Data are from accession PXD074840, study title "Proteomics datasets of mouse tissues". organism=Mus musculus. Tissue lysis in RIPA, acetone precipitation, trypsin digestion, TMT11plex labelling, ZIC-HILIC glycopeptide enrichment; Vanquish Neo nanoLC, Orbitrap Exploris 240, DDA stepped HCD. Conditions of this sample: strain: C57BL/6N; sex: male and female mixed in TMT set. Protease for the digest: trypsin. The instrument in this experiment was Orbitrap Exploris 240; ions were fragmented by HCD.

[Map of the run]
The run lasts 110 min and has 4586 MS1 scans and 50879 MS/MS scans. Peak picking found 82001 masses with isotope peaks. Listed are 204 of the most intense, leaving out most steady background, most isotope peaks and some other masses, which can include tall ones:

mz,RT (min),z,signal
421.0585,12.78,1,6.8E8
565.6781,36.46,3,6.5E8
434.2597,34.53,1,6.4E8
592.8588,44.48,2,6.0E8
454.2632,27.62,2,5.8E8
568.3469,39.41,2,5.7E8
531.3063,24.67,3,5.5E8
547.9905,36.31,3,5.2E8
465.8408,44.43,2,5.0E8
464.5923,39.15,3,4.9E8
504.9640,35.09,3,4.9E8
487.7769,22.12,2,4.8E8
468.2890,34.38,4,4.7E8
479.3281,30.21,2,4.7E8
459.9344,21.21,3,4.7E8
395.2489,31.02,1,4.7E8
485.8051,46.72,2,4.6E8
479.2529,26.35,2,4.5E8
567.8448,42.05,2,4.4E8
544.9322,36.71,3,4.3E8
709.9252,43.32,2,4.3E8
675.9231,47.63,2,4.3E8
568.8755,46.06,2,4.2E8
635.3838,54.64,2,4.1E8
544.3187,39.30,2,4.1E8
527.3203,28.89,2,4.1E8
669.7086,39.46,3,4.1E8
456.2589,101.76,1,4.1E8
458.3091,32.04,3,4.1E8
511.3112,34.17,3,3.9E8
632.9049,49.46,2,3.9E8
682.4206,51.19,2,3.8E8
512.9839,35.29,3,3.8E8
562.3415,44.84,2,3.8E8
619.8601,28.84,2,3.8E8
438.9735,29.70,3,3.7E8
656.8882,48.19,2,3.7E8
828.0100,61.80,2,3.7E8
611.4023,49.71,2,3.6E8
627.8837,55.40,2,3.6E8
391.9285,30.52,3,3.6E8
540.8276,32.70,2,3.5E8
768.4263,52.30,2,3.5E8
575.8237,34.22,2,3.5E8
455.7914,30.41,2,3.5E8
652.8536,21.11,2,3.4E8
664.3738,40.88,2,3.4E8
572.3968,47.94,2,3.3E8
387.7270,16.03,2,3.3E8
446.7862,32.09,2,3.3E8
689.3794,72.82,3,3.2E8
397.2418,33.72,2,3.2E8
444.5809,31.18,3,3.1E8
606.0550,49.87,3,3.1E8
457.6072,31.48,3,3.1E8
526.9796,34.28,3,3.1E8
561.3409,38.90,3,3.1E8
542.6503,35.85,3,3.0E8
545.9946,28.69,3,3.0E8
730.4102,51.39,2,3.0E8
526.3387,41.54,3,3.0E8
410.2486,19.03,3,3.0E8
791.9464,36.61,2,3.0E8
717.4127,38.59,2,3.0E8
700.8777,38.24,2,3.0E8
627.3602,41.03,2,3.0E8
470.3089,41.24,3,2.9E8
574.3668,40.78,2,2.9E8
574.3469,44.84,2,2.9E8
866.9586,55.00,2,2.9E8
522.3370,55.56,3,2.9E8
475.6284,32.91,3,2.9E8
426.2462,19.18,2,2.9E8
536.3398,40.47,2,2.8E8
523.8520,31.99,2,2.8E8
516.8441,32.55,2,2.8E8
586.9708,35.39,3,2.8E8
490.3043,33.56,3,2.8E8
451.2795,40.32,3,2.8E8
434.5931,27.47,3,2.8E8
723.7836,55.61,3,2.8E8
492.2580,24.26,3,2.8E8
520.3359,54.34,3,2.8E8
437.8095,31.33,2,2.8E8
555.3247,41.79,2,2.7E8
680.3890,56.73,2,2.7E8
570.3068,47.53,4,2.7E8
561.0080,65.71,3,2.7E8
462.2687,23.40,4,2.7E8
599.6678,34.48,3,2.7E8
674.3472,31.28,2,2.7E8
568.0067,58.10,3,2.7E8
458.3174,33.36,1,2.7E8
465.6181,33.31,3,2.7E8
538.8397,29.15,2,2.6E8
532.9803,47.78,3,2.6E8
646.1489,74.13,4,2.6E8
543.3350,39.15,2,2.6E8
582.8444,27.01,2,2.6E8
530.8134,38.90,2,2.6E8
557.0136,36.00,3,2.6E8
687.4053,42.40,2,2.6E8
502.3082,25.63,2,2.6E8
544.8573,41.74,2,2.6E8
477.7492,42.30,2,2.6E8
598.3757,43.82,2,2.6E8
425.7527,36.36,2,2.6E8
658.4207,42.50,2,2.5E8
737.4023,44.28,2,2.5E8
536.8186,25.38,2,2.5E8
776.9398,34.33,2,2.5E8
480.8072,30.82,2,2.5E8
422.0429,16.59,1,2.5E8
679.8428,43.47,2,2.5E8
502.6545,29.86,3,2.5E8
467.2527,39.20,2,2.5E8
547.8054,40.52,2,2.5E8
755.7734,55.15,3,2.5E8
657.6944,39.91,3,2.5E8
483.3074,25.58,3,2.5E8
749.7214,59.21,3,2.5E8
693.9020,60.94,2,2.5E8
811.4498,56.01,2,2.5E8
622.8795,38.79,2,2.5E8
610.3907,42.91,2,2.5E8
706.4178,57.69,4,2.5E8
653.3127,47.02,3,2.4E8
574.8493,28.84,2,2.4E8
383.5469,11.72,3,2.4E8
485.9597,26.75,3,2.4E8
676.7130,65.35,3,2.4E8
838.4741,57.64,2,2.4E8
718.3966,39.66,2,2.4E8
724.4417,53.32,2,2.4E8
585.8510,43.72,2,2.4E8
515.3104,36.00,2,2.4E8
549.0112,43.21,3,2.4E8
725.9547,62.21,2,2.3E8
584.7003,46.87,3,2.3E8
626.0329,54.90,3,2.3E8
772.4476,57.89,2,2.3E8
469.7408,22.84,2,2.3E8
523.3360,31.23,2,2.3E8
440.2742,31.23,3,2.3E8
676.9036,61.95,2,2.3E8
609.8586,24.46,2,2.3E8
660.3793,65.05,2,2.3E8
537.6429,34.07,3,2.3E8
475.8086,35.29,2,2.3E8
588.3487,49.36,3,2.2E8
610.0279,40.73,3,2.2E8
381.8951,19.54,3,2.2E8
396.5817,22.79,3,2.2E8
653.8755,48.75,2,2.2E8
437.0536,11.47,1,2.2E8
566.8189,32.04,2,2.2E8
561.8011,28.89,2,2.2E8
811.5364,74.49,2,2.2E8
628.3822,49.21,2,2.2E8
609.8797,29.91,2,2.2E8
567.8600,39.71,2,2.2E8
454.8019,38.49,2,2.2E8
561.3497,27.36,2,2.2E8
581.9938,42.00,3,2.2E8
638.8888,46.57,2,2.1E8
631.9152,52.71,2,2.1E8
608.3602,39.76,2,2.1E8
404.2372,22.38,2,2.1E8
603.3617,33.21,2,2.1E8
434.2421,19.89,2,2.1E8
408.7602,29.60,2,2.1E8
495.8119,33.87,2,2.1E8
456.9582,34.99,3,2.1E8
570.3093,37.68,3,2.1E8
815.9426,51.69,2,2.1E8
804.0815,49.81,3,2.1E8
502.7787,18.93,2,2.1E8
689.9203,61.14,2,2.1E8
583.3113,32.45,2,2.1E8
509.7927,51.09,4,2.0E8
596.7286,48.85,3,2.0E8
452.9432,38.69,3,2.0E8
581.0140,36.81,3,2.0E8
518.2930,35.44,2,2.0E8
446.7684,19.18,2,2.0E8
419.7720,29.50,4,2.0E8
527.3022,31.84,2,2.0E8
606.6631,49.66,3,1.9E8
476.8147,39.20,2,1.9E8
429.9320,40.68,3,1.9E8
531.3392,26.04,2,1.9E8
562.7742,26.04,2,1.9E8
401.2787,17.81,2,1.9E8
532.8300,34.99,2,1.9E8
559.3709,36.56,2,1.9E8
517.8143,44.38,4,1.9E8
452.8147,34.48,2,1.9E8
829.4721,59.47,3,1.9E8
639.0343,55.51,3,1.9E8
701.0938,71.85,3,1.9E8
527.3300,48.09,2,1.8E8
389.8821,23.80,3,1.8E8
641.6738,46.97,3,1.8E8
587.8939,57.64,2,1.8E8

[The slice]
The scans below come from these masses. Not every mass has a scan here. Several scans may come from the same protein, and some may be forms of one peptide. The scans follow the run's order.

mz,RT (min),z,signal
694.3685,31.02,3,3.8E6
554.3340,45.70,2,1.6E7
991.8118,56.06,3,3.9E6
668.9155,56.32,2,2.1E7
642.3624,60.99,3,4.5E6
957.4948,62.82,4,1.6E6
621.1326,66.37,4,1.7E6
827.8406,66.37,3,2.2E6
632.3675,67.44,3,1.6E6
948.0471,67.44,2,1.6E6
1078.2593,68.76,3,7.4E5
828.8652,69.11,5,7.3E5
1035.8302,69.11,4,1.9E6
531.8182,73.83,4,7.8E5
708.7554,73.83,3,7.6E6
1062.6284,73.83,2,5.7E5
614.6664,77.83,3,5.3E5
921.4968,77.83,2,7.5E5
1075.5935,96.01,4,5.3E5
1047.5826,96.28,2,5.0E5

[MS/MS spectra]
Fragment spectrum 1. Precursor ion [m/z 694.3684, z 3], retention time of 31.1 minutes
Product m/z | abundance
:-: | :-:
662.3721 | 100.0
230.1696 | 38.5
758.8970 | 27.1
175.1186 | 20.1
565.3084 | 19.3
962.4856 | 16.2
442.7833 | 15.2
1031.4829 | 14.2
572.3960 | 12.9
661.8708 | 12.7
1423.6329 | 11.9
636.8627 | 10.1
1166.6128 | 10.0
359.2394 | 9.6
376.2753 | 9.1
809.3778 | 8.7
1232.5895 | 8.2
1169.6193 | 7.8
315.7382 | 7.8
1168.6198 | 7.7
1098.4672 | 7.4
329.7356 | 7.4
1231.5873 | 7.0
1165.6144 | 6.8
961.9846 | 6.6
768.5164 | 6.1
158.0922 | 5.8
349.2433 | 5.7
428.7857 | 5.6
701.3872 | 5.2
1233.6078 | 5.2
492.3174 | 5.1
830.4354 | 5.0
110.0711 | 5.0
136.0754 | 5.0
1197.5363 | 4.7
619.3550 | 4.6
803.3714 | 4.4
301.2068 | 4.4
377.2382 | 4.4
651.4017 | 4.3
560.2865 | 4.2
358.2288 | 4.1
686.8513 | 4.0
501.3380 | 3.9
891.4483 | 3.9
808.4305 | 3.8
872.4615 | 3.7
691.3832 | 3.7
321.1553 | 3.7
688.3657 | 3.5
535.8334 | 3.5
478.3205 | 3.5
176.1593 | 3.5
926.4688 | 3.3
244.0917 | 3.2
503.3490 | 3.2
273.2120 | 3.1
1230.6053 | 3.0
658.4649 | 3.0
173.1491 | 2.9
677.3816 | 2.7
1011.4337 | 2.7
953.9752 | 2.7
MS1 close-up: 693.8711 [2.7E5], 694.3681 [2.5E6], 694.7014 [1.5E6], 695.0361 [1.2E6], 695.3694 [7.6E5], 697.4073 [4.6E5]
Interpretation: (+229.16)-AK(+229.16)PEVSSDEDVQYR
Confidence in the match: high
Protein: Trifunctional enzyme subunit alpha, mitochondrial (Hadha, Q8BMS1)
Ions assigned: cleaved tag = 230.1696, b10^2+ = 758.8970, y1 = 175.1186, y4 = 565.3084, b4^2+ = 442.7833, y12 = 1423.6329, b8^2+ = 636.8627, y6 = 809.3778, y9 = 1098.4672, b2^2+ = 329.7356, y1-NH3 = 158.0922, b9^2+ = 701.3872, b5^2+ = 492.3174, imm Y = 136.0754, y10 = 1197.5363, b1 = 301.2068, b11^2+ = 808.4305, b12^2+ = 872.4615, y2-NH3 = 321.1553, p-H2O^3+ = 688.3657, b6^2+ = 535.8334, a1 = 273.2120, b2 = 658.4649, y8 = 1011.4337

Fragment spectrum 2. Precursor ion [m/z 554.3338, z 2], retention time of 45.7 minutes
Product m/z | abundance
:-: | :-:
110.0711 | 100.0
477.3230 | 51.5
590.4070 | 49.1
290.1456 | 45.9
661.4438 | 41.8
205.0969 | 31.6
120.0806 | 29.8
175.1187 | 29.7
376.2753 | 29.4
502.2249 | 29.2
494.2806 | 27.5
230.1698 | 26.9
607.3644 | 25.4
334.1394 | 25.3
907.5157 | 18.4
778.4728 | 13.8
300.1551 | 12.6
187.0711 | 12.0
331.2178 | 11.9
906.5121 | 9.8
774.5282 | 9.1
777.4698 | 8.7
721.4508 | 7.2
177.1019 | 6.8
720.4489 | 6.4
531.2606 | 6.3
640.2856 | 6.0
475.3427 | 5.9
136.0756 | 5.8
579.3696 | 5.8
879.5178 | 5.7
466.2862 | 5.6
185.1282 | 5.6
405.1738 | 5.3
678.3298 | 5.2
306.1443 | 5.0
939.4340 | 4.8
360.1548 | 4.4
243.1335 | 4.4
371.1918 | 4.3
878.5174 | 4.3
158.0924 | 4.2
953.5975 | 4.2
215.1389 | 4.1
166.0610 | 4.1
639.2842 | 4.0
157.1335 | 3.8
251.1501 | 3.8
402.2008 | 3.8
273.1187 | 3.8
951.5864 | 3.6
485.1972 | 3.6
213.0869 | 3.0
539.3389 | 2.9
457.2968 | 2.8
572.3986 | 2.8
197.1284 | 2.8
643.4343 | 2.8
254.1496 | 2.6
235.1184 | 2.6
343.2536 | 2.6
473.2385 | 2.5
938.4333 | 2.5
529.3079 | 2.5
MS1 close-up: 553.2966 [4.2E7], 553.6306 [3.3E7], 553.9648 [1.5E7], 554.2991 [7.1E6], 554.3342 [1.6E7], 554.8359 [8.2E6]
Interpretation: FGELALTK(+229.16)
Confidence in the match: high
Protein: Trifunctional enzyme subunit alpha, mitochondrial (Hadha, Q8BMS1)
Ions assigned: y2 = 477.3230, y3 = 590.4070, y4 = 661.4438, b2 = 205.0969, imm F = 120.0806, y1 = 376.2753, cleaved tag = 230.1698, b3 = 334.1394, internal-GEL = 300.1551, y5 = 774.5282, a2 = 177.1019, a3 = 306.1443, internal-GELA = 371.1918, y3-H2O = 572.3986, y4-H2O = 643.4343

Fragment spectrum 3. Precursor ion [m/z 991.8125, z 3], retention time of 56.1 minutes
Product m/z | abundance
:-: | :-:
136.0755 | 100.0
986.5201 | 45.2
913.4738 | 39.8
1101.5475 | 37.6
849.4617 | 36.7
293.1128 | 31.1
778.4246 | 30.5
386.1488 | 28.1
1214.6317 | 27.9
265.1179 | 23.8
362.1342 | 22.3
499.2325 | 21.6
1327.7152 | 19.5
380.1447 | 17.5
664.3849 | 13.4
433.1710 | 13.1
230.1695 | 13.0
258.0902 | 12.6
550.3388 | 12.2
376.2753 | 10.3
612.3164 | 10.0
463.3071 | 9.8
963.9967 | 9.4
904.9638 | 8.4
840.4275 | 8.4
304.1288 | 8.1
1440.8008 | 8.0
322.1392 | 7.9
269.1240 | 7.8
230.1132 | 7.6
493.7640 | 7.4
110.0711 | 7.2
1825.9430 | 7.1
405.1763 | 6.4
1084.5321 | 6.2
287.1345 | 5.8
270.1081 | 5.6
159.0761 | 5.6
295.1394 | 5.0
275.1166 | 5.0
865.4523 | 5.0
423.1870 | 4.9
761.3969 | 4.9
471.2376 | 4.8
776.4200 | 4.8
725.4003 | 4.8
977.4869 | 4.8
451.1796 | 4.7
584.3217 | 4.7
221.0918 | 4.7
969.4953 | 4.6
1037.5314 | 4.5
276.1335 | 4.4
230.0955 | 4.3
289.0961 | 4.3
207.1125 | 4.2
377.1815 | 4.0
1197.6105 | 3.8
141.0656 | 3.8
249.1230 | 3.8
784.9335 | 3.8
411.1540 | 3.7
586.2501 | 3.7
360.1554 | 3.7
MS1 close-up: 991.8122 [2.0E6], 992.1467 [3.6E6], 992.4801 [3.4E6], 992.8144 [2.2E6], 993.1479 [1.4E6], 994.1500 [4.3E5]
Interpretation: YESAYGTQFTPC(+57.02)QLLLDHANNSSK(+229.16)
Confidence in the match: high
Protein: Trifunctional enzyme subunit alpha, mitochondrial (Hadha, Q8BMS1)
Ions assigned: imm Y = 136.0755, y7 = 986.5201, y14^2+ = 913.4738, y8 = 1101.5475, y6 = 849.4617, b2 = 293.1128, y5 = 778.4246, internal-PC(+57.02)Q = 386.1488, y9 = 1214.6317, a2 = 265.1179, b3-H2O = 362.1342, internal-PC(+57.02)QL = 499.2325, y10 = 1327.7152, b3 = 380.1447, y4 = 664.3849, b4-H2O = 433.1710, cleaved tag = 230.1695, internal-PC(+57.02) = 258.0902, y3 = 550.3388, y1 = 376.2753, internal-PC(+57.02)QLL = 612.3164, y2 = 463.3071, y15^2+ = 963.9967, y14-NH3^2+ = 904.9638, internal-SAY-H2O = 304.1288, y11 = 1440.8008, internal-SAY = 322.1392, internal-GTQ-H2O = 269.1240, internal-TQ = 230.1132, y7^2+ = 493.7640, imm H = 110.0711, y14 = 1825.9430, internal-GTQ = 287.1345, internal-SA = 159.0761, a4 = 423.1870, y5-NH3 = 761.3969, y12-NH3^2+ = 776.4200, internal-PC(+57.02)QLLL = 725.4003, b4 = 451.1796, internal-YG = 221.0918, y7-NH3 = 969.4953, y16^2+ = 1037.5314, internal-QF = 276.1335, internal-PC(+57.02)-CO = 230.0955, internal-C(+57.02)Q = 289.0961, internal-TQF = 377.1815, y9-NH3 = 1197.6105, internal-SA-H2O = 141.0656, internal-FT = 249.1230, y12^2+ = 784.9335

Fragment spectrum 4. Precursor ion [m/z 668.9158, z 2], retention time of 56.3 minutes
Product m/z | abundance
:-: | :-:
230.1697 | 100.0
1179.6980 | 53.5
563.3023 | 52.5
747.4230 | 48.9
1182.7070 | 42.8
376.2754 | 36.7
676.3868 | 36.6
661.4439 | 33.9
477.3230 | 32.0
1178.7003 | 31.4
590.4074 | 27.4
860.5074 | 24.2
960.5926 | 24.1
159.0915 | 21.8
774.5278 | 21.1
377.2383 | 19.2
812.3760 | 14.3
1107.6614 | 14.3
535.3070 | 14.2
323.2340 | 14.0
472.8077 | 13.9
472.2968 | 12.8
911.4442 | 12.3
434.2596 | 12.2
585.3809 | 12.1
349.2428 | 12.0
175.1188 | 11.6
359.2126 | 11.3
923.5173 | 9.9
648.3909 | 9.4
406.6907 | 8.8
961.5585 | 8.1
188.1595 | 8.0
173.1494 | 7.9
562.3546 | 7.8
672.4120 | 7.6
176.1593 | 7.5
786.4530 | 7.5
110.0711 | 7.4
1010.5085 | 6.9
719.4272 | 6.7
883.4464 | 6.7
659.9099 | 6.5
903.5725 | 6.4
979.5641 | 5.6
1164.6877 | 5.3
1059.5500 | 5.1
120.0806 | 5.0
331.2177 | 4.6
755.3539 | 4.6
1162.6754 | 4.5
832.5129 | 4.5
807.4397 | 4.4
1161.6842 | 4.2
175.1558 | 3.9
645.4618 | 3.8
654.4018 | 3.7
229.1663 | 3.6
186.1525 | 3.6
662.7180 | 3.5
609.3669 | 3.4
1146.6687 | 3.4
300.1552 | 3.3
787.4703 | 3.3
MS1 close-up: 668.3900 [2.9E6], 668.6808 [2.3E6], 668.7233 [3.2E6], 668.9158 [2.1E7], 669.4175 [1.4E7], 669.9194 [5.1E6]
Relative to scan 2, the neutral mass is about 229.16 Da heavier. Shared peaks include that scan's y1, y2, y3, y4 and y5. Moved by the same mass: scan 2's b2 to 434.2596, b3 to 563.3023.
Interpretation: (+229.16)-FGELALTK(+229.16)
Confidence in the match: high
Protein: Trifunctional enzyme subunit alpha, mitochondrial (Hadha, Q8BMS1)
Ions assigned: cleaved tag = 230.1697, b3 = 563.3023, b5 = 747.4230, y1 = 376.2754, b4 = 676.3868, y4 = 661.4439, y2 = 477.3230, y3 = 590.4074, b6 = 860.5074, y7 = 960.5926, y5 = 774.5278, b1 = 377.2383, a3 = 535.3070, b2 = 434.2596, a1 = 349.2428, a4 = 648.3909, b7 = 961.5585, a5 = 719.4272, p-H2O^2+ = 659.9099, y6 = 903.5725, imm F = 120.0806, a6 = 832.5129, internal-GEL = 300.1552

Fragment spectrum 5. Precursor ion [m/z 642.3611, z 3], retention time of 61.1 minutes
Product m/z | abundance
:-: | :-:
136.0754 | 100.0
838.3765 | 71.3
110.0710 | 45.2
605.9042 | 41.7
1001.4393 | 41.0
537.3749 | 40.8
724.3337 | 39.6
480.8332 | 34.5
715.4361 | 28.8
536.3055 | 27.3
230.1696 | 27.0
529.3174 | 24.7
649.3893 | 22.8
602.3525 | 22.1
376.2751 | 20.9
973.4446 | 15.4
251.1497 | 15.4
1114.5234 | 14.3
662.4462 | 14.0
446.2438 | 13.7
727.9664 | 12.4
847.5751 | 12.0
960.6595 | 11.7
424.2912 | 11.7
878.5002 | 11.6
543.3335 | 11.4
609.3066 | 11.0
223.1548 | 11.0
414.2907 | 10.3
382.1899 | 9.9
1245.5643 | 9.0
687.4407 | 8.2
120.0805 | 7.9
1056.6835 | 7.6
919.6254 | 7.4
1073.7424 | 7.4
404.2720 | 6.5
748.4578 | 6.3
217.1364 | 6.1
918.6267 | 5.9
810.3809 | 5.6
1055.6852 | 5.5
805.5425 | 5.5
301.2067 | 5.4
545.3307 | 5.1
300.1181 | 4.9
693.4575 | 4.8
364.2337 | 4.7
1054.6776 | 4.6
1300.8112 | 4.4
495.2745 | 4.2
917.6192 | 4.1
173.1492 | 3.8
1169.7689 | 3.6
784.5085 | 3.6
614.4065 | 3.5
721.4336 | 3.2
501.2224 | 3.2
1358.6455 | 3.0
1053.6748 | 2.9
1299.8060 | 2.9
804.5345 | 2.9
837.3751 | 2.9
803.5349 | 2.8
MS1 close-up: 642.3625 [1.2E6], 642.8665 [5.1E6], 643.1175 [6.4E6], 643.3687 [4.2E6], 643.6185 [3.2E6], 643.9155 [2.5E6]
Interpretation: (+229.16)-ALMGLYNGQVLC(+57.02)K(+229.16)
Confidence in the match: high
Protein: Trifunctional enzyme subunit alpha, mitochondrial (Hadha, Q8BMS1)
Ions assigned: imm Y = 136.0754, b5 = 715.4361, y2 = 536.3055, cleaved tag = 230.1696, y3 = 649.3893, b4 = 602.3525, y1 = 376.2751, b6 = 878.5002, b2 = 414.2907, a5 = 687.4407, y4 = 748.4578, b1 = 301.2067, b3 = 545.3307
Apparently also in the isolation window: (+229.16)-TDYDNYIMIHLINK(+229.16)K(+229.16) (4+), giving b2 = 446.2438, b3 = 609.3066, b4 = 724.3337, b5 = 838.3765, y3 = 847.5751, y4 = 960.6595, b6 = 1001.4393, y5 = 1073.7424, b7 = 1114.5234, b8 = 1245.5643, b9 = 1358.6455

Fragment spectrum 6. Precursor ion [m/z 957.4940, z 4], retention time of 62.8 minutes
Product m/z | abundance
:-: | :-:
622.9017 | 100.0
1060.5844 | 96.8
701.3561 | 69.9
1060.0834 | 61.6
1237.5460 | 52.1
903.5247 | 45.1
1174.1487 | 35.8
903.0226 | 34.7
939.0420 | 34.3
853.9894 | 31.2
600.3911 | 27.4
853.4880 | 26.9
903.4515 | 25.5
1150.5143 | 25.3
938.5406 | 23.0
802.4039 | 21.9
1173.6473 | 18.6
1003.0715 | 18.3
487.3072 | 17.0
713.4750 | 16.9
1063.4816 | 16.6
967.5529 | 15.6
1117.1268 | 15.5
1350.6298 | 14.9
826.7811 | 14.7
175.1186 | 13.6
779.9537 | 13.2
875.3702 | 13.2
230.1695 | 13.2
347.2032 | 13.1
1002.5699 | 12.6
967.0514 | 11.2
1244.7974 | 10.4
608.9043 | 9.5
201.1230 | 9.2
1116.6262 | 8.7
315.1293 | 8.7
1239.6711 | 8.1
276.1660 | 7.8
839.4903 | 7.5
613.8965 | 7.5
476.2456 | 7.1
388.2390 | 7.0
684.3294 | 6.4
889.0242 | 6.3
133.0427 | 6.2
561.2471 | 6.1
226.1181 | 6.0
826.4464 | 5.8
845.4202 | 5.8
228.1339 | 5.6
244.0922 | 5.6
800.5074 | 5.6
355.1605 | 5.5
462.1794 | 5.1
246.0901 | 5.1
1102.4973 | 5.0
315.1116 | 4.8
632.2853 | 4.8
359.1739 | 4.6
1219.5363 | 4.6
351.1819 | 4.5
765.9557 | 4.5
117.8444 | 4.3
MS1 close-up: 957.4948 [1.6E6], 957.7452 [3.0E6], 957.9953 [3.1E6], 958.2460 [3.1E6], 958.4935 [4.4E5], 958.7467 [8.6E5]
Interpretation: (+229.16)-SAVLISSK(+229.16)PGC(+57.02)FVAGADINMLSSC(+57.02)TTPQEATR
Confidence in the match: high
Protein: Trifunctional enzyme subunit alpha, mitochondrial (Hadha, Q8BMS1)
Ions assigned: b8^2+ = 622.9017, b17^2+ iso1 = 1060.5844, y6 = 701.3561, b17^2+ = 1060.0834, y11 = 1237.5460, b13^2+ iso1 = 903.5247, b19^2+ iso1 = 1174.1487, b13^2+ = 903.0226, b14^2+ iso1 = 939.0420, b12^2+ iso1 = 853.9894, b4 = 600.3911, b12^2+ = 853.4880, y8 = 903.4515, y10 = 1150.5143, b14^2+ = 938.5406, y7 = 802.4039, b19^2+ = 1173.6473, b16^2+ iso1 = 1003.0715, b3 = 487.3072, b5 = 713.4750, y9 = 1063.4816, b15^2+ iso1 = 967.5529, b18^2+ iso1 = 1117.1268, y12 = 1350.6298, y1 = 175.1186, b11^2+ = 779.9537, cleaved tag = 230.1695, y3 = 347.2032, b16^2+ = 1002.5699, b15^2+ = 967.0514, b8 = 1244.7974, internal-IS = 201.1230, b18^2+ = 1116.6262, internal-AGAD = 315.1293, y2 = 276.1660, b8-H2O^2+ = 613.8965, y4 = 476.2456, b2 = 388.2390, y6-NH3 = 684.3294, imm C(cam) = 133.0427, internal-PGC(+57.02)FV = 561.2471, internal-PQ = 226.1181, internal-IN = 228.1339, internal-GAD = 244.0922, b6 = 800.5074, internal-PQE = 355.1605, internal-PGC(+57.02)F = 462.1794, internal-NM = 246.0901, internal-PGC(+57.02) = 315.1116, internal-PGC(+57.02)FVA = 632.2853, internal-INM = 359.1739, y11-H2O = 1219.5363, y6^2+ = 351.1819

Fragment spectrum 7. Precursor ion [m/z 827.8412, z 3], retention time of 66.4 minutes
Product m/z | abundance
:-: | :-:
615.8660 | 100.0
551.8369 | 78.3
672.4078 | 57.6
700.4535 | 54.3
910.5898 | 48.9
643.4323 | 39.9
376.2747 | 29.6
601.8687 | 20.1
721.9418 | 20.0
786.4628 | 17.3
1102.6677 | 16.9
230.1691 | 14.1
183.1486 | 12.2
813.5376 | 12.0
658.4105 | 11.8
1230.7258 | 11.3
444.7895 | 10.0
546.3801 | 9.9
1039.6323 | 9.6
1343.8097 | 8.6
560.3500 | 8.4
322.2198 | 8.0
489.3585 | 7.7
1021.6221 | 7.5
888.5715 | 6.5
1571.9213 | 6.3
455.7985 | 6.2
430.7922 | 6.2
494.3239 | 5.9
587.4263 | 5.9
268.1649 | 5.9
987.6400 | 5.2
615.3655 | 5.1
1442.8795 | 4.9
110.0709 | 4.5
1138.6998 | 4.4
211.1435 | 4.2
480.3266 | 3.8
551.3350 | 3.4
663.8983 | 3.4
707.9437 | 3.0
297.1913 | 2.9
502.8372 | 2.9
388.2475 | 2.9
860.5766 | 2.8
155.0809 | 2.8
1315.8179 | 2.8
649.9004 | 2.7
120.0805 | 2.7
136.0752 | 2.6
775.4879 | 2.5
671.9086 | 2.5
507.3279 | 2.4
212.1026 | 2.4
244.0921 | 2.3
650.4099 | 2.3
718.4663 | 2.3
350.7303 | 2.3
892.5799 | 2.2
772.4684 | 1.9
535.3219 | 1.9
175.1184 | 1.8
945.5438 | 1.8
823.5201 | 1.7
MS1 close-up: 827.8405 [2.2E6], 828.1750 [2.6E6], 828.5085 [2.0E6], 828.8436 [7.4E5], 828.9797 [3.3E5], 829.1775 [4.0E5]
Interpretation: (+229.16)-K(+229.16)MGLVDQLVEPLGPGIK(+229.16)
Confidence in the match: high
Protein: Trifunctional enzyme subunit alpha, mitochondrial (Hadha, Q8BMS1)
Ions assigned: b7^2+ = 615.8660, b6^2+ = 551.8369, b8^2+ = 672.4078, y5 = 700.4535, y7 = 910.5898, y4 = 643.4323, y1 = 376.2747, b9^2+ = 721.9418, b10^2+ = 786.4628, b6 = 1102.6677, cleaved tag = 230.1691, internal-PL-CO = 183.1486, y6 = 813.5376, b7 = 1230.7258, b4^2+ = 444.7895, y3 = 546.3801, y8 = 1039.6323, b8 = 1343.8097, y4^2+ = 322.2198, y2 = 489.3585, y8-H2O = 1021.6221, b4 = 888.5715, b10 = 1571.9213, y7^2+ = 455.7985, b5^2+ = 494.3239, b1 = 587.4263, internal-PLG = 268.1649, b5 = 987.6400, b9 = 1442.8795, y9 = 1138.6998, internal-PL = 211.1435, b8-NH3^2+ = 663.8983, b3^2+ = 388.2475, a4 = 860.5766, internal-GP = 155.0809, a8 = 1315.8179, b3 = 775.4879, internal-GPG = 212.1026, internal-DQ = 244.0921, b2 = 718.4663, y5^2+ = 350.7303, internal-PLGPGI = 535.3219

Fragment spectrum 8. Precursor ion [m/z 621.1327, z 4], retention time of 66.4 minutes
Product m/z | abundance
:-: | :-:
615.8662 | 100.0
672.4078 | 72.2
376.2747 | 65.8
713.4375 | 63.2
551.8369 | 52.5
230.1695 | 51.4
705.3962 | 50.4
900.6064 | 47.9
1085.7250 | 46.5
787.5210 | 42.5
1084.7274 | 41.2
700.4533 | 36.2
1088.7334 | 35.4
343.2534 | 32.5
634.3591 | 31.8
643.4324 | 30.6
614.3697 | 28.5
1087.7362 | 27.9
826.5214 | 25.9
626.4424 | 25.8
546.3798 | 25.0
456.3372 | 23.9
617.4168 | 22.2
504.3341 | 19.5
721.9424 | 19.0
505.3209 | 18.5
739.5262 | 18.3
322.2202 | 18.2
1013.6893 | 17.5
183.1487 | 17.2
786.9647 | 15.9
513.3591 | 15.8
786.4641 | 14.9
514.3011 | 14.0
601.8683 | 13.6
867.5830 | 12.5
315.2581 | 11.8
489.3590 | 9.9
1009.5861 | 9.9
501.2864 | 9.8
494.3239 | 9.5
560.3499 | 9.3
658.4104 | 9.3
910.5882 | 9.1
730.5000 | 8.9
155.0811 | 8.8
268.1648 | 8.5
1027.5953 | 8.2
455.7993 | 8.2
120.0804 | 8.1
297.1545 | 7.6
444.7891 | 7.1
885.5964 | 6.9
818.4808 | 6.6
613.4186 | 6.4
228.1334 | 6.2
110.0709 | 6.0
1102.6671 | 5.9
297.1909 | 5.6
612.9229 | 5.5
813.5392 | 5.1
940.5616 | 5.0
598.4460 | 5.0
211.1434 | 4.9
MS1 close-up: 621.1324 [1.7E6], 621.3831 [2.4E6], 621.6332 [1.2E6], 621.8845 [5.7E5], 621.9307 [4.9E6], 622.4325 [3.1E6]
The same neutral mass as scan 7, at another charge and at about the same time. The peaks in common include scan 7's y2, y3, y4, y4^2+, y5, y6, y7 and y7^2+.
Interpretation: (+229.16)-K(+229.16)MGLVDQLVEPLGPGIK(+229.16)
Confidence in the match: high
Protein: Trifunctional enzyme subunit alpha, mitochondrial (Hadha, Q8BMS1)
Ions assigned: b7^2+ = 615.8662, b8^2+ = 672.4078, y1 = 376.2747, b6^2+ = 551.8369, cleaved tag = 230.1695, y5 = 700.4533, y4 = 643.4324, y3 = 546.3798, b9^2+ = 721.9424, y4^2+ = 322.2202, b10^2+ iso1 = 786.9647, b10^2+ = 786.4641, y2 = 489.3590, b5^2+ = 494.3239, y7 = 910.5882, internal-PLG = 268.1648, y7^2+ = 455.7993, b4^2+ = 444.7891, b6 = 1102.6671, y6 = 813.5392

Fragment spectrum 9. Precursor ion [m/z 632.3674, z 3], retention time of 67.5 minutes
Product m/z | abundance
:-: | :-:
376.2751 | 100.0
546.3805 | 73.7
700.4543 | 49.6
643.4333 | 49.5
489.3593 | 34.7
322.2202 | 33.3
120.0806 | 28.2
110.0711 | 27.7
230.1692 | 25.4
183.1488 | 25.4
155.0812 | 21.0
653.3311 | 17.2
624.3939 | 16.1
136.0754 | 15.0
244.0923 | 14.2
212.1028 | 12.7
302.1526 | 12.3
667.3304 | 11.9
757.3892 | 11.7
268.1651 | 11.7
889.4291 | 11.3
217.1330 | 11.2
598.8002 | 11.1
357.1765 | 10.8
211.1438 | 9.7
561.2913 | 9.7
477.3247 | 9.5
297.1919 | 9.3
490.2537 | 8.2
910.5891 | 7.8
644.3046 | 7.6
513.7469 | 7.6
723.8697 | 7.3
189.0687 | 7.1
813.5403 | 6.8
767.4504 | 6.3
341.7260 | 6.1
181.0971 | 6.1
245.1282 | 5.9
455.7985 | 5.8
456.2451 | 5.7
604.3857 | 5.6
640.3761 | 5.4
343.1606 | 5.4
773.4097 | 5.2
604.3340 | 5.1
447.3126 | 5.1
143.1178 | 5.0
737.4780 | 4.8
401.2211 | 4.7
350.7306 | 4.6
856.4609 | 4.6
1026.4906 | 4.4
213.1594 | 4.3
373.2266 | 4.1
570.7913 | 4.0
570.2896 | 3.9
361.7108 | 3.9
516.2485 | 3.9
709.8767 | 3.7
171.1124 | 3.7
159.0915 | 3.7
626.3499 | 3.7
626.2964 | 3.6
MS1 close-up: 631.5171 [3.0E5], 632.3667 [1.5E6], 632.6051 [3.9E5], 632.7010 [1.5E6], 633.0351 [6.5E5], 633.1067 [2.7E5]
Against scan 8, this peptide measures about 586.42 Da lighter. Shared peaks include scan 8's y2, y3, y4, y4^2+, y5, y6, y7 and y7^2+. Moved by the same mass: scan 8's b6 to 516.2485 (b5 here).
Interpretation: MGLVDQLVEPLGPGIK(+229.16)
Confidence in the match: high
Protein: Trifunctional enzyme subunit alpha, mitochondrial (Hadha, Q8BMS1)
Ions assigned: y1 = 376.2751, y3 = 546.3805, y5 = 700.4543, y4 = 643.4333, y2 = 489.3593, y4^2+ = 322.2202, cleaved tag = 230.1692, internal-PL-CO = 183.1488, internal-GP = 155.0812, internal-DQ = 244.0923, internal-GPG = 212.1028, b3 = 302.1526, b7 = 757.3892, internal-PLG = 268.1651, internal-DQL = 357.1765, internal-PL = 211.1438, y7 = 910.5891, b6 = 644.3046, b2 = 189.0687, y6 = 813.5403, y7^2+ = 455.7985, internal-LVDQ = 456.2451, internal-VDQ = 343.1606, internal-GL-CO = 143.1178, b4 = 401.2211, y5^2+ = 350.7306, b8 = 856.4609, internal-LV = 213.1594, a4 = 373.2266, b5 = 516.2485, internal-GL = 171.1124, b6-H2O = 626.2964

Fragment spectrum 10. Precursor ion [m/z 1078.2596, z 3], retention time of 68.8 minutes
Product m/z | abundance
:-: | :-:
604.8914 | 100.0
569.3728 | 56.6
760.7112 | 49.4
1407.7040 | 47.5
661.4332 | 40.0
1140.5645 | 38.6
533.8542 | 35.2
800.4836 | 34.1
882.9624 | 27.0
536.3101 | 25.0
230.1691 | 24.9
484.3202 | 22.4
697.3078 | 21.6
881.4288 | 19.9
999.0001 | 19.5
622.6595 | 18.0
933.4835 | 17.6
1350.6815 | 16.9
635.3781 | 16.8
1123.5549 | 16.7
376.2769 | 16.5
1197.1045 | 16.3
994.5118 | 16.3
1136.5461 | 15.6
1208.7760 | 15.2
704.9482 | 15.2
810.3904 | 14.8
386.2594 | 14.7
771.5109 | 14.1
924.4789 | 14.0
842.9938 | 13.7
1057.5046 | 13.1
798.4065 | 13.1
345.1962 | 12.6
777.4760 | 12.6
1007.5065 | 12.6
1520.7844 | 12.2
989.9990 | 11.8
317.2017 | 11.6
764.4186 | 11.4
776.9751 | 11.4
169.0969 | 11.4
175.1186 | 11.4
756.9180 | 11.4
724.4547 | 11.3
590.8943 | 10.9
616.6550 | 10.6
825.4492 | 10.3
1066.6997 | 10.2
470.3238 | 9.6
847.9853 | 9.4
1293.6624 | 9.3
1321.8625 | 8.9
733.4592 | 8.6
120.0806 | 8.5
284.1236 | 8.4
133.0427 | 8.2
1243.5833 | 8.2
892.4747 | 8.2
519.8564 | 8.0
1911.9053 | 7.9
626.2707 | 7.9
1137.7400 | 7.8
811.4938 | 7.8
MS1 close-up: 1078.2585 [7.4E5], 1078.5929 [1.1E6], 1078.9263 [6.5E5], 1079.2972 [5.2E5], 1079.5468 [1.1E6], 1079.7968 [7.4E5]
Interpretation: (+229.16)-SPK(+229.16)PVVAAISGSC(+57.02)LGGGLELAIAC(+57.02)QYR
Confidence in the match: high
Protein: Trifunctional enzyme subunit alpha, mitochondrial (Hadha, Q8BMS1)
Ions assigned: b8^2+ = 604.8914, b7^2+ = 569.3728, y13 = 1407.7040, b9^2+ = 661.4332, b6^2+ = 533.8542, cleaved tag = 230.1691, b5^2+ = 484.3202, y5 = 697.3078, y7 = 881.4288, y12 = 1350.6815, y9 = 1123.5549, y8 = 994.5118, b8 = 1208.7760, b10^2+ = 704.9482, y6 = 810.3904, b3^2+ = 386.2594, b3 = 771.5109, b12^2+ iso1 = 777.4760, y14 = 1520.7844, b1 = 317.2017, b12^2+ = 776.9751, y1 = 175.1186, b11-H2O^2+ = 724.4547, b6 = 1066.6997, b13-H2O^2+ = 847.9853, y11 = 1293.6624, b9 = 1321.8625, b11^2+ = 733.4592, imm C(cam) = 133.0427, y18 = 1911.9053, y4 = 626.2707, b7 = 1137.7400
Apparently also in the isolation window: (+229.16)-K(+229.16)AHC(+57.02)LSEVEHDTMPADLPAIAADFVEDQEVC(+57.02)K(+229.16) (4+), giving y1 = 376.2769, y3 = 635.3781, y4 = 764.4186, y5 = 892.4747, y6 = 1007.5065, y7 = 1136.5461

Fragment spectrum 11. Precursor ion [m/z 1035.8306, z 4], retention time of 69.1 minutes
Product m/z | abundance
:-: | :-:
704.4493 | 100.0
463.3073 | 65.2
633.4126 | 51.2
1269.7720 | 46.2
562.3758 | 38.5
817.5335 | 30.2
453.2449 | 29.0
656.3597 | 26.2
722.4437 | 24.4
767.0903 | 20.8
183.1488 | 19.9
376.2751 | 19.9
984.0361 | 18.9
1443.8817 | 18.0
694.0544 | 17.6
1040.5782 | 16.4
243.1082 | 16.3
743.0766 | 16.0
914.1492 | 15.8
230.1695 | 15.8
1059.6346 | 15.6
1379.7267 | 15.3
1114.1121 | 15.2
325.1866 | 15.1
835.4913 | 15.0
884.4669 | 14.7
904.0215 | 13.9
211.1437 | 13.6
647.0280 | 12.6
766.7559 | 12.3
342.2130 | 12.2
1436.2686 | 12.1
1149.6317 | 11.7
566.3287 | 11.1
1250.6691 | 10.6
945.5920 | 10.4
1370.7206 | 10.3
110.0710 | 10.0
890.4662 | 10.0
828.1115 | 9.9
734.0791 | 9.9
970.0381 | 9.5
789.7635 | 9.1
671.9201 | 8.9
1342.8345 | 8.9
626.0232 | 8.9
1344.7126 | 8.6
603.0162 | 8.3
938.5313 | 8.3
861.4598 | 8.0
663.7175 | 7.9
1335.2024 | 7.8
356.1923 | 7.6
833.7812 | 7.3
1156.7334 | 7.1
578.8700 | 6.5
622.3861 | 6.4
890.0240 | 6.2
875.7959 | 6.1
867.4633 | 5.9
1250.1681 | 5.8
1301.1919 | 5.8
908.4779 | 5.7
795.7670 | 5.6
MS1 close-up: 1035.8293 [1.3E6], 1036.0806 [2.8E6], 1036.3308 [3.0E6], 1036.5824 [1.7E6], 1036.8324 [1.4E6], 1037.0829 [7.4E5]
Interpretation: (+229.16)-VLK(+229.16)EVESVTPEHC(+57.02)IFASNTSALPINQIAAVSK(+229.16)
Confidence in the match: high
Protein: Trifunctional enzyme subunit alpha, mitochondrial (Hadha, Q8BMS1)
Ions assigned: y5 = 704.4493, y2 = 463.3073, y4 = 633.4126, y10 = 1269.7720, y3 = 562.3758, y6 = 817.5335, internal-PINQ = 453.2449, b13^3+ = 656.3597, b9^2+ = 722.4437, b16^3+ iso1 = 767.0903, internal-LP-CO = 183.1488, y1 = 376.2751, b13^2+ = 984.0361, b9 = 1443.8817, b14^3+ = 694.0544, b14^2+ = 1040.5782, internal-NQ = 243.1082, b15^3+ = 743.0766, cleaved tag = 230.1695, y8 = 1059.6346, b21^2+ = 1379.7267, b15^2+ = 1114.1121, internal-PIN = 325.1866, b11^2+ = 835.4913, b12^2+ = 904.0215, internal-LP = 211.1437, b16^3+ = 766.7559, b22^2+ = 1436.2686, b16^2+ = 1149.6317, internal-PINQI = 566.3287, b18^2+ iso1 = 1250.6691, y7 = 945.5920, b21-H2O^2+ = 1370.7206, imm H = 110.0710, b8^2+ = 671.9201, b8 = 1342.8345, b12^3+ = 603.0162, b20-H2O^2+ = 1335.2024, internal-INQ = 356.1923, b18^3+ = 833.7812, b6 = 1156.7334, b6^2+ = 578.8700, b7^2+ = 622.3861, b19^3+ = 867.4633, b18^2+ = 1250.1681, b17^3+ = 795.7670

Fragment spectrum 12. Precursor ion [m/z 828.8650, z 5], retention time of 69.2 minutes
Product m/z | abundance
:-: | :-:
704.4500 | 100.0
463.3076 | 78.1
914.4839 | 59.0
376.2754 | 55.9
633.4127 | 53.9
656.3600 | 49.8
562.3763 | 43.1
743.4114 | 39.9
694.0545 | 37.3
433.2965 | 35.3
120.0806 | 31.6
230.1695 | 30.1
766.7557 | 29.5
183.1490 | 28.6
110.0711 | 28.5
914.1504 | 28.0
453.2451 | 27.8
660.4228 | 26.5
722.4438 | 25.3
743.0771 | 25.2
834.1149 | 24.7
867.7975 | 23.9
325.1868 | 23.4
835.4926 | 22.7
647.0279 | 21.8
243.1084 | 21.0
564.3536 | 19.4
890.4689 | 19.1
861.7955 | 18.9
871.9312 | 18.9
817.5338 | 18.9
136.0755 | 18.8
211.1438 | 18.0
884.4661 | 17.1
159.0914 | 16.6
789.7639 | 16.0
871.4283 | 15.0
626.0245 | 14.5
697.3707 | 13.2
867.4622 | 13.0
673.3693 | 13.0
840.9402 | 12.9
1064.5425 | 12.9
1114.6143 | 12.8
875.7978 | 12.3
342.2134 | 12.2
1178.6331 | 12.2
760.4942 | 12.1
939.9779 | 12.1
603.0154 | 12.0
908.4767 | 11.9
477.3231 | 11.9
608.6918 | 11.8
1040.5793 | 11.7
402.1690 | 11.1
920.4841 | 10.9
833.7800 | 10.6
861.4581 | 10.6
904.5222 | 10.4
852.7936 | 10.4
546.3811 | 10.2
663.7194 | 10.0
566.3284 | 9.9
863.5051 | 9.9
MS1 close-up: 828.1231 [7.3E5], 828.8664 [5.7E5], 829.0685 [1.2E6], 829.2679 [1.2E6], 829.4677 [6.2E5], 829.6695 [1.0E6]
Same neutral mass as scan 11, in a different charge state and at about the same time. Recurring here: that scan's b18^3+, b19^3+, y1, y2, y3, y4, y5 and y6.
Interpretation: (+229.16)-VLK(+229.16)EVESVTPEHC(+57.02)IFASNTSALPINQIAAVSK(+229.16)
Confidence in the match: fairly high
Protein: Trifunctional enzyme subunit alpha, mitochondrial (Hadha, Q8BMS1)
Ions assigned: y5 = 704.4500, y2 = 463.3076, y1 = 376.2754, y4 = 633.4127, b13^3+ = 656.3600, y3 = 562.3763, b15^3+ iso1 = 743.4114, b14^3+ = 694.0545, imm F = 120.0806, cleaved tag = 230.1695, b16^3+ = 766.7557, internal-LP-CO = 183.1490, imm H = 110.0711, internal-PINQ = 453.2451, b9^2+ = 722.4438, b15^3+ = 743.0771, b18^3+ iso1 = 834.1149, b19^3+ iso1 = 867.7975, internal-PIN = 325.1868, b11^2+ = 835.4926, internal-NQ = 243.1084, y6 = 817.5338, internal-LP = 211.1438, b19^3+ = 867.4622, b12^3+ = 603.0154, b14^2+ = 1040.5793, b18^3+ = 833.7800, internal-PINQI = 566.3284

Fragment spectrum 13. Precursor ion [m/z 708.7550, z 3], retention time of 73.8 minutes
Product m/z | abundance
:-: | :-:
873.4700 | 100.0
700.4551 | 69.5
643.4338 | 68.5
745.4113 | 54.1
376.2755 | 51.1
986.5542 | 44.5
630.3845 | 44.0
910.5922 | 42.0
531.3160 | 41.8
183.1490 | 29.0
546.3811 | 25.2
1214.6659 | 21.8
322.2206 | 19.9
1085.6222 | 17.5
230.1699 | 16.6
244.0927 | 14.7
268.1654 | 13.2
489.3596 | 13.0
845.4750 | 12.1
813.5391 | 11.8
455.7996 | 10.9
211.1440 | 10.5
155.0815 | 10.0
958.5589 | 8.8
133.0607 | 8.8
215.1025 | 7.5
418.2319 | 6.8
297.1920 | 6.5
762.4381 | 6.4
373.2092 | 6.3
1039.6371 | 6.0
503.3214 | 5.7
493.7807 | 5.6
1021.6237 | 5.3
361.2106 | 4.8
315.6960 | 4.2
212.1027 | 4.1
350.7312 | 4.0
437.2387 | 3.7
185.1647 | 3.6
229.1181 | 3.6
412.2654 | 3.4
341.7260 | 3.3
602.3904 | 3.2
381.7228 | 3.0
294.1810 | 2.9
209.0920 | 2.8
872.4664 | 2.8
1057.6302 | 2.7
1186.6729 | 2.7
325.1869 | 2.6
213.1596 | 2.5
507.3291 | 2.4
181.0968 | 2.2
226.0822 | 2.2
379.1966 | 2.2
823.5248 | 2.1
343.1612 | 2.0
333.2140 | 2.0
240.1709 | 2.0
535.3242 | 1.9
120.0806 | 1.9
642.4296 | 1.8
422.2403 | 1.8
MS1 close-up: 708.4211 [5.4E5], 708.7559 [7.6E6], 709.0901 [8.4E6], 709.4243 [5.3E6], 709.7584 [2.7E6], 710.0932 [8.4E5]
Against scan 9, the neutral mass is about 229.16 Da heavier. Shared peaks include that scan's y3, y4, y4^2+, y5, y5^2+, y6, y7 and y7^2+. Moved by the same mass: scan 9's b2 to 418.2319, b3 to 531.3160, b4 to 630.3845, b5 to 745.4113, b6 to 873.4700.
Interpretation: (+229.16)-MGLVDQLVEPLGPGIK(+229.16)
Confidence in the match: high
Protein: Trifunctional enzyme subunit alpha, mitochondrial (Hadha, Q8BMS1)
Ions assigned: b6 = 873.4700, y5 = 700.4551, y4 = 643.4338, b5 = 745.4113, y1 = 376.2755, b7 = 986.5542, b4 = 630.3845, y7 = 910.5922, b3 = 531.3160, internal-PL-CO = 183.1490, y3 = 546.3811, b9 = 1214.6659, y4^2+ = 322.2206, b8 = 1085.6222, cleaved tag = 230.1699, internal-DQ = 244.0927, internal-PLG = 268.1654, y2 = 489.3596, a6 = 845.4750, y6 = 813.5391, y7^2+ = 455.7996, internal-PL = 211.1440, internal-GP = 155.0815, a7 = 958.5589, internal-VD = 215.1025, b2 = 418.2319, y8 = 1039.6371, a3 = 503.3214, y8-H2O = 1021.6237, b1 = 361.2106, internal-GPG = 212.1027, y5^2+ = 350.7312, internal-LV-CO = 185.1647, internal-VE = 229.1181, a4 = 602.3904, a8 = 1057.6302, a9 = 1186.6729, internal-LGPG = 325.1869, internal-LV = 213.1596, internal-VDQ = 343.1612, a1 = 333.2140, internal-PLGPGI = 535.3242, internal-PLGPG = 422.2403

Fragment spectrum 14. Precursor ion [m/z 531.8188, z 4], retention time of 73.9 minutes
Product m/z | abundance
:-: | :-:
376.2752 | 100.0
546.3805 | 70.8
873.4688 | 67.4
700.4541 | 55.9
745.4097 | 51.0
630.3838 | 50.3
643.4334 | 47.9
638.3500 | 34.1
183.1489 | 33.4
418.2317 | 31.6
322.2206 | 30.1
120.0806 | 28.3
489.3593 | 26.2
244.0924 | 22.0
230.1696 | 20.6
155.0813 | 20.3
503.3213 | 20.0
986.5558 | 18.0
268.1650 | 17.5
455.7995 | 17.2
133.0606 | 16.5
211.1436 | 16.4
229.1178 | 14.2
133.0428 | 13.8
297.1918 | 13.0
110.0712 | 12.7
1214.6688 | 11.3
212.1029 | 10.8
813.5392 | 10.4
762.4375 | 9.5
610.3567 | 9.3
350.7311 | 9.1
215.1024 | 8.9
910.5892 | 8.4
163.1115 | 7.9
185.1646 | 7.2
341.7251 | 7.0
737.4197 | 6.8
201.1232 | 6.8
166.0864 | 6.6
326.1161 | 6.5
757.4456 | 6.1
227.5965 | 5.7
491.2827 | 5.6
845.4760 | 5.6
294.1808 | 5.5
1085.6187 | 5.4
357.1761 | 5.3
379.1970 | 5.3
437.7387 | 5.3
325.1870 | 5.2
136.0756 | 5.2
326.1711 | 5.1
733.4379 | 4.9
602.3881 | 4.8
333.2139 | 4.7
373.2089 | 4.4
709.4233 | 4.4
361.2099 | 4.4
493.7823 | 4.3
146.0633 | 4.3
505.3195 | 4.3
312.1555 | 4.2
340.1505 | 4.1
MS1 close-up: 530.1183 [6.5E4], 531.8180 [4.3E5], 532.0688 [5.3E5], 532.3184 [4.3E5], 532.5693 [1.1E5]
Same neutral mass as scan 13, in a different charge state and at about the same time. Shared peaks include scan 13's y3, y4, y4^2+, y5, y5^2+, y6, y7 and y7^2+.
Interpretation: (+229.16)-MGLVDQLVEPLGPGIK(+229.16)
Confidence in the match: high
Protein: Trifunctional enzyme subunit alpha, mitochondrial (Hadha, Q8BMS1)
Ions assigned: y1 = 376.2752, y3 = 546.3805, b6 = 873.4688, y5 = 700.4541, b5 = 745.4097, b4 = 630.3838, y4 = 643.4334, internal-PL-CO = 183.1489, b2 = 418.2317, y4^2+ = 322.2206, y2 = 489.3593, internal-DQ = 244.0924, cleaved tag = 230.1696, internal-GP = 155.0813, a3 = 503.3213, b7 = 986.5558, internal-PLG = 268.1650, y7^2+ = 455.7995, internal-PL = 211.1436, internal-VE = 229.1178, b9 = 1214.6688, internal-GPG = 212.1029, y6 = 813.5392, y5^2+ = 350.7311, internal-VD = 215.1024, y7 = 910.5892, internal-VE-CO = 201.1232, a6 = 845.4760, b8 = 1085.6187, internal-DQL = 357.1761, internal-LGPG = 325.1870, internal-VEP = 326.1711, a4 = 602.3881, a1 = 333.2139, b1 = 361.2099

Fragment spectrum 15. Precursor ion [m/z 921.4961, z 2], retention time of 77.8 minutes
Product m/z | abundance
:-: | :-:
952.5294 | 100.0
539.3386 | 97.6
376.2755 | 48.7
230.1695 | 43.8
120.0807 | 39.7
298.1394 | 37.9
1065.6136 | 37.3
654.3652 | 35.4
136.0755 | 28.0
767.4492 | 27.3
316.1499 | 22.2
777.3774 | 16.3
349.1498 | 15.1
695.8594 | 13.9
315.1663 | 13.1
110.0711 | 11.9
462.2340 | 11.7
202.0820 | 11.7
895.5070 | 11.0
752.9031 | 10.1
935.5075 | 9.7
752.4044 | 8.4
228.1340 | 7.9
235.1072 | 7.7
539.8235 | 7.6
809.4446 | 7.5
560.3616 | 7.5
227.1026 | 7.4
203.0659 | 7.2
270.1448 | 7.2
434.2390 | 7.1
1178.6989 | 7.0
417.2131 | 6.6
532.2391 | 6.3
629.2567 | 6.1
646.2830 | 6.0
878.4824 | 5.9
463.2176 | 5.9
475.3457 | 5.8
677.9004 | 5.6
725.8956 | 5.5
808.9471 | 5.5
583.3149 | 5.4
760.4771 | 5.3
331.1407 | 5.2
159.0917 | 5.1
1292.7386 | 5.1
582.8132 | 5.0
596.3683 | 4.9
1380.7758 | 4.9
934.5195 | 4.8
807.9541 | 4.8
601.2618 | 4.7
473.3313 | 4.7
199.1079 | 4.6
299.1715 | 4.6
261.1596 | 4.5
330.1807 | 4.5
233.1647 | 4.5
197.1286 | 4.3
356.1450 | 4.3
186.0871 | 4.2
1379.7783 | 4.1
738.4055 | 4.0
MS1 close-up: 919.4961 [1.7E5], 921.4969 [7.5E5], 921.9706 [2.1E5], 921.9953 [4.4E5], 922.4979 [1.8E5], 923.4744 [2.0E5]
Interpretation: DSIFSNLIGQLDYK(+229.16)
Confidence in the match: high
Protein: Trifunctional enzyme subunit alpha, mitochondrial (Hadha, Q8BMS1)
Ions assigned: y6 = 952.5294, y2 = 539.3386, y1 = 376.2755, cleaved tag = 230.1695, imm F = 120.0807, b3-H2O = 298.1394, y7 = 1065.6136, y3 = 654.3652, imm Y = 136.0755, y4 = 767.4492, b3 = 316.1499, b7 = 777.3774, internal-FSN = 349.1498, internal-SNL = 315.1663, internal-IFSN = 462.2340, internal-SN = 202.0820, y5 = 895.5070, y6-NH3 = 935.5075, internal-NL = 228.1340, internal-FS = 235.1072, b2 = 203.0659, y8 = 1178.6989, b5-H2O = 532.2391, b6-H2O = 646.2830, y5-NH3 = 878.4824, b4 = 463.2176, internal-FSN-H2O = 331.1407, y9 = 1292.7386, y10 iso1 = 1380.7758, y6-H2O = 934.5195, internal-IGQ = 299.1715, internal-IF = 261.1596, internal-IF-CO = 233.1647, internal-GQ = 186.0871, y10 = 1379.7783

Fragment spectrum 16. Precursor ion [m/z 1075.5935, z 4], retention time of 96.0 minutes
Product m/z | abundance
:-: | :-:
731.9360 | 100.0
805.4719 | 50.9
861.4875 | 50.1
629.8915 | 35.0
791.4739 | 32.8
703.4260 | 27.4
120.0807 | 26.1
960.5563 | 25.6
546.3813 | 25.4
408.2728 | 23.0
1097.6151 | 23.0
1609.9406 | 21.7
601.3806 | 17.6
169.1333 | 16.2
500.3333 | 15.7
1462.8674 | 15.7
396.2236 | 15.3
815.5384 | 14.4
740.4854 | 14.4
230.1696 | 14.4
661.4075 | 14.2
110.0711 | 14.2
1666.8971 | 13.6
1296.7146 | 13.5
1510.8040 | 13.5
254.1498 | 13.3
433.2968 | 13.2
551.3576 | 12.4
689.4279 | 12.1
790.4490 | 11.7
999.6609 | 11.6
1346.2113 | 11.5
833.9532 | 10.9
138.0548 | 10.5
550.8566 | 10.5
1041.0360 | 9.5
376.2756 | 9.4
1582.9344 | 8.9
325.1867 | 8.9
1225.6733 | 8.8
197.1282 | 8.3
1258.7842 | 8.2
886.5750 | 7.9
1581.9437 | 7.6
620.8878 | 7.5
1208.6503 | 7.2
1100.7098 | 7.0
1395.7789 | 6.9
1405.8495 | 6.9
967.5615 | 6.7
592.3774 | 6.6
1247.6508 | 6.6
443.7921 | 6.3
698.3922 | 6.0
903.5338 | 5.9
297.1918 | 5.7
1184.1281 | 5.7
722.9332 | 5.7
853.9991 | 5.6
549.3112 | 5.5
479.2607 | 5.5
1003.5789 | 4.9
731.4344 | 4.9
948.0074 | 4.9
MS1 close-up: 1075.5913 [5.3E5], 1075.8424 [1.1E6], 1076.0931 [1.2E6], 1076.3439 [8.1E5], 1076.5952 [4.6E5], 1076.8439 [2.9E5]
Interpretation: (+229.16)-K(+229.16)LDALTTGFGFPVGAATLADEVGVDVAQHVAEDLGK(+229.16)
Confidence in the match: high
Protein: Trifunctional enzyme subunit alpha, mitochondrial (Hadha, Q8BMS1)
Ions assigned: b10^2+ = 731.9360, b11^2+ = 805.4719, y6 = 861.4875, b8^2+ = 629.8915, b9^2+ = 703.4260, imm F = 120.0807, y7 = 960.5563, y3 = 546.3813, b3^2+ = 408.2728, y8 = 1097.6151, b11 = 1609.9406, b7^2+ = 601.3806, internal-PV-CO = 169.1333, b5^2+ = 500.3333, b10 = 1462.8674, internal-PVGAA = 396.2236, b3 = 815.5384, cleaved tag = 230.1696, y4 = 661.4075, imm H = 110.0711, y14 = 1666.8971, y10 = 1296.7146, y12 = 1510.8040, internal-PVG = 254.1498, y2 = 433.2968, b6^2+ iso1 = 551.3576, y5 = 790.4490, b5 = 999.6609, y14^2+ = 833.9532, b6^2+ = 550.8566, y18^2+ = 1041.0360, y1 = 376.2756, a11 iso1 = 1582.9344, internal-PVGA = 325.1867, y9 = 1225.6733, internal-PV = 197.1282, b8 = 1258.7842, b4 = 886.5750, a11 = 1581.9437, b8-H2O^2+ = 620.8878, y9-NH3 = 1208.6503, b6 = 1100.7098, y11 = 1395.7789, b9 = 1405.8495, b15^2+ = 967.5615, b7-H2O^2+ = 592.3774, y23^2+ = 1247.6508, b4^2+ = 443.7921, y11^2+ = 698.3922, b13^2+ = 903.5338, b10-H2O^2+ = 722.9332, b12^2+ = 853.9991, y8^2+ = 549.3112, y16^2+ = 948.0074

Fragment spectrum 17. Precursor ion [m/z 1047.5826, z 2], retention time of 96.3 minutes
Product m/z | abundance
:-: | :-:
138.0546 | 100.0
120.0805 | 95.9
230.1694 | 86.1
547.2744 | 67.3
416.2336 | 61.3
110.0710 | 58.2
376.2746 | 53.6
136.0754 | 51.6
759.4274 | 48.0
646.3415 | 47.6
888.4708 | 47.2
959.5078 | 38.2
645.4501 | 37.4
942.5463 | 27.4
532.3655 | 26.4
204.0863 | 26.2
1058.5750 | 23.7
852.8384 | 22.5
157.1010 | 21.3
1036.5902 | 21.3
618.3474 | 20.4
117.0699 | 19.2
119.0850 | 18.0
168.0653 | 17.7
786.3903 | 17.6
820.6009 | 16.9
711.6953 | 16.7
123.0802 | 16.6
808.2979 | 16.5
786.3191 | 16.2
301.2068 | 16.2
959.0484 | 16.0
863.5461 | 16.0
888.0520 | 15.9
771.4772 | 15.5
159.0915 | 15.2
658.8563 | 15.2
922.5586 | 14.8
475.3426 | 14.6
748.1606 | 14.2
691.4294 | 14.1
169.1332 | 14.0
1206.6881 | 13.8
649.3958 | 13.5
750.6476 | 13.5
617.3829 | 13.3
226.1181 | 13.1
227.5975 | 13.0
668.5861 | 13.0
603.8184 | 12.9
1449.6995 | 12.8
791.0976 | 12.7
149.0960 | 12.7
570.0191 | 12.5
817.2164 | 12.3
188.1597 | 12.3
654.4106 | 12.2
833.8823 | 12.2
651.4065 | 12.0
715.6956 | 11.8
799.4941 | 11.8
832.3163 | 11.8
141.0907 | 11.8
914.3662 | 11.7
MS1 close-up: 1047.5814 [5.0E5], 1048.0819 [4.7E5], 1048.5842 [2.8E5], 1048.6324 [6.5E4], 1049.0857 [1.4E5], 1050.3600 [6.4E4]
Interpretation: (+229.16)-ADMVIEAVFEDLGVK(+229.16)
Confidence in the match: high
Protein: Trifunctional enzyme subunit alpha, mitochondrial (Hadha, Q8BMS1)
Ions assigned: imm F = 120.0805, cleaved tag = 230.1694, b3 = 547.2744, b2 = 416.2336, y1 = 376.2746, b5 = 759.4274, b4 = 646.3415, b6 = 888.4708, b7 = 959.5078, y4 = 645.4501, y3 = 532.3655, b8 = 1058.5750, y7 = 1036.5902, a4 = 618.3474, b1 = 301.2068, y2 = 475.3426, y9 = 1206.6881, b11 = 1449.6995

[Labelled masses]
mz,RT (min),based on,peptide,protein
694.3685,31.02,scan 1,(+229.16)-AK(+229.16)PEVSSDEDVQYR,Hadha
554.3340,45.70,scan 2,FGELALTK(+229.16),Hadha
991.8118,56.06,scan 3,YESAYGTQFTPC(+57.02)QLLLDHANNSSK(+229.16),Hadha
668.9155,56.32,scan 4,(+229.16)-FGELALTK(+229.16),Hadha
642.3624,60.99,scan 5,(+229.16)-ALMGLYNGQVLC(+57.02)K(+229.16),Hadha
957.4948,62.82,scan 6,(+229.16)-SAVLISSK(+229.16)PGC(+57.02)FVAGADINMLSSC(+57.02)TTPQEATR,Hadha
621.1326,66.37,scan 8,(+229.16)-K(+229.16)MGLVDQLVEPLGPGIK(+229.16),Hadha
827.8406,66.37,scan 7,(+229.16)-K(+229.16)MGLVDQLVEPLGPGIK(+229.16),Hadha
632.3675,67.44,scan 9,MGLVDQLVEPLGPGIK(+229.16),Hadha
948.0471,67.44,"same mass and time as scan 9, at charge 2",MGLVDQLVEPLGPGIK(+229.16),Hadha
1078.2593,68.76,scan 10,(+229.16)-SPK(+229.16)PVVAAISGSC(+57.02)LGGGLELAIAC(+57.02)QYR,Hadha
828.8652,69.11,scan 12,(+229.16)-VLK(+229.16)EVESVTPEHC(+57.02)IFASNTSALPINQIAAVSK(+229.16),Hadha
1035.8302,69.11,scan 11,(+229.16)-VLK(+229.16)EVESVTPEHC(+57.02)IFASNTSALPINQIAAVSK(+229.16),Hadha
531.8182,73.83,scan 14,(+229.16)-MGLVDQLVEPLGPGIK(+229.16),Hadha
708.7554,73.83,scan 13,(+229.16)-MGLVDQLVEPLGPGIK(+229.16),Hadha
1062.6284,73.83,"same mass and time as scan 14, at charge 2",(+229.16)-MGLVDQLVEPLGPGIK(+229.16),Hadha
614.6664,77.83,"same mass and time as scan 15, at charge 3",DSIFSNLIGQLDYK(+229.16),Hadha
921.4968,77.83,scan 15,DSIFSNLIGQLDYK(+229.16),Hadha
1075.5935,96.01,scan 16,(+229.16)-K(+229.16)LDALTTGFGFPVGAATLADEVGVDVAQHVAEDLGK(+229.16),Hadha
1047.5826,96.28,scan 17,(+229.16)-ADMVIEAVFEDLGVK(+229.16),Hadha

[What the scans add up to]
- Scans 1, 2, 3, 4, 5, 6, 7, 8, 9, 10, 11, 12, 13, 14, 15, 16 and 17: 12 peptides of Trifunctional enzyme subunit alpha, mitochondrial (Hadha, Q8BMS1). These scans cover residues 87-118, 133-159, 214-230, 327-334, 338-350, 423-436, 441-455, 458-489, 570-605, 663-676 and 736-759 of its 763 residues.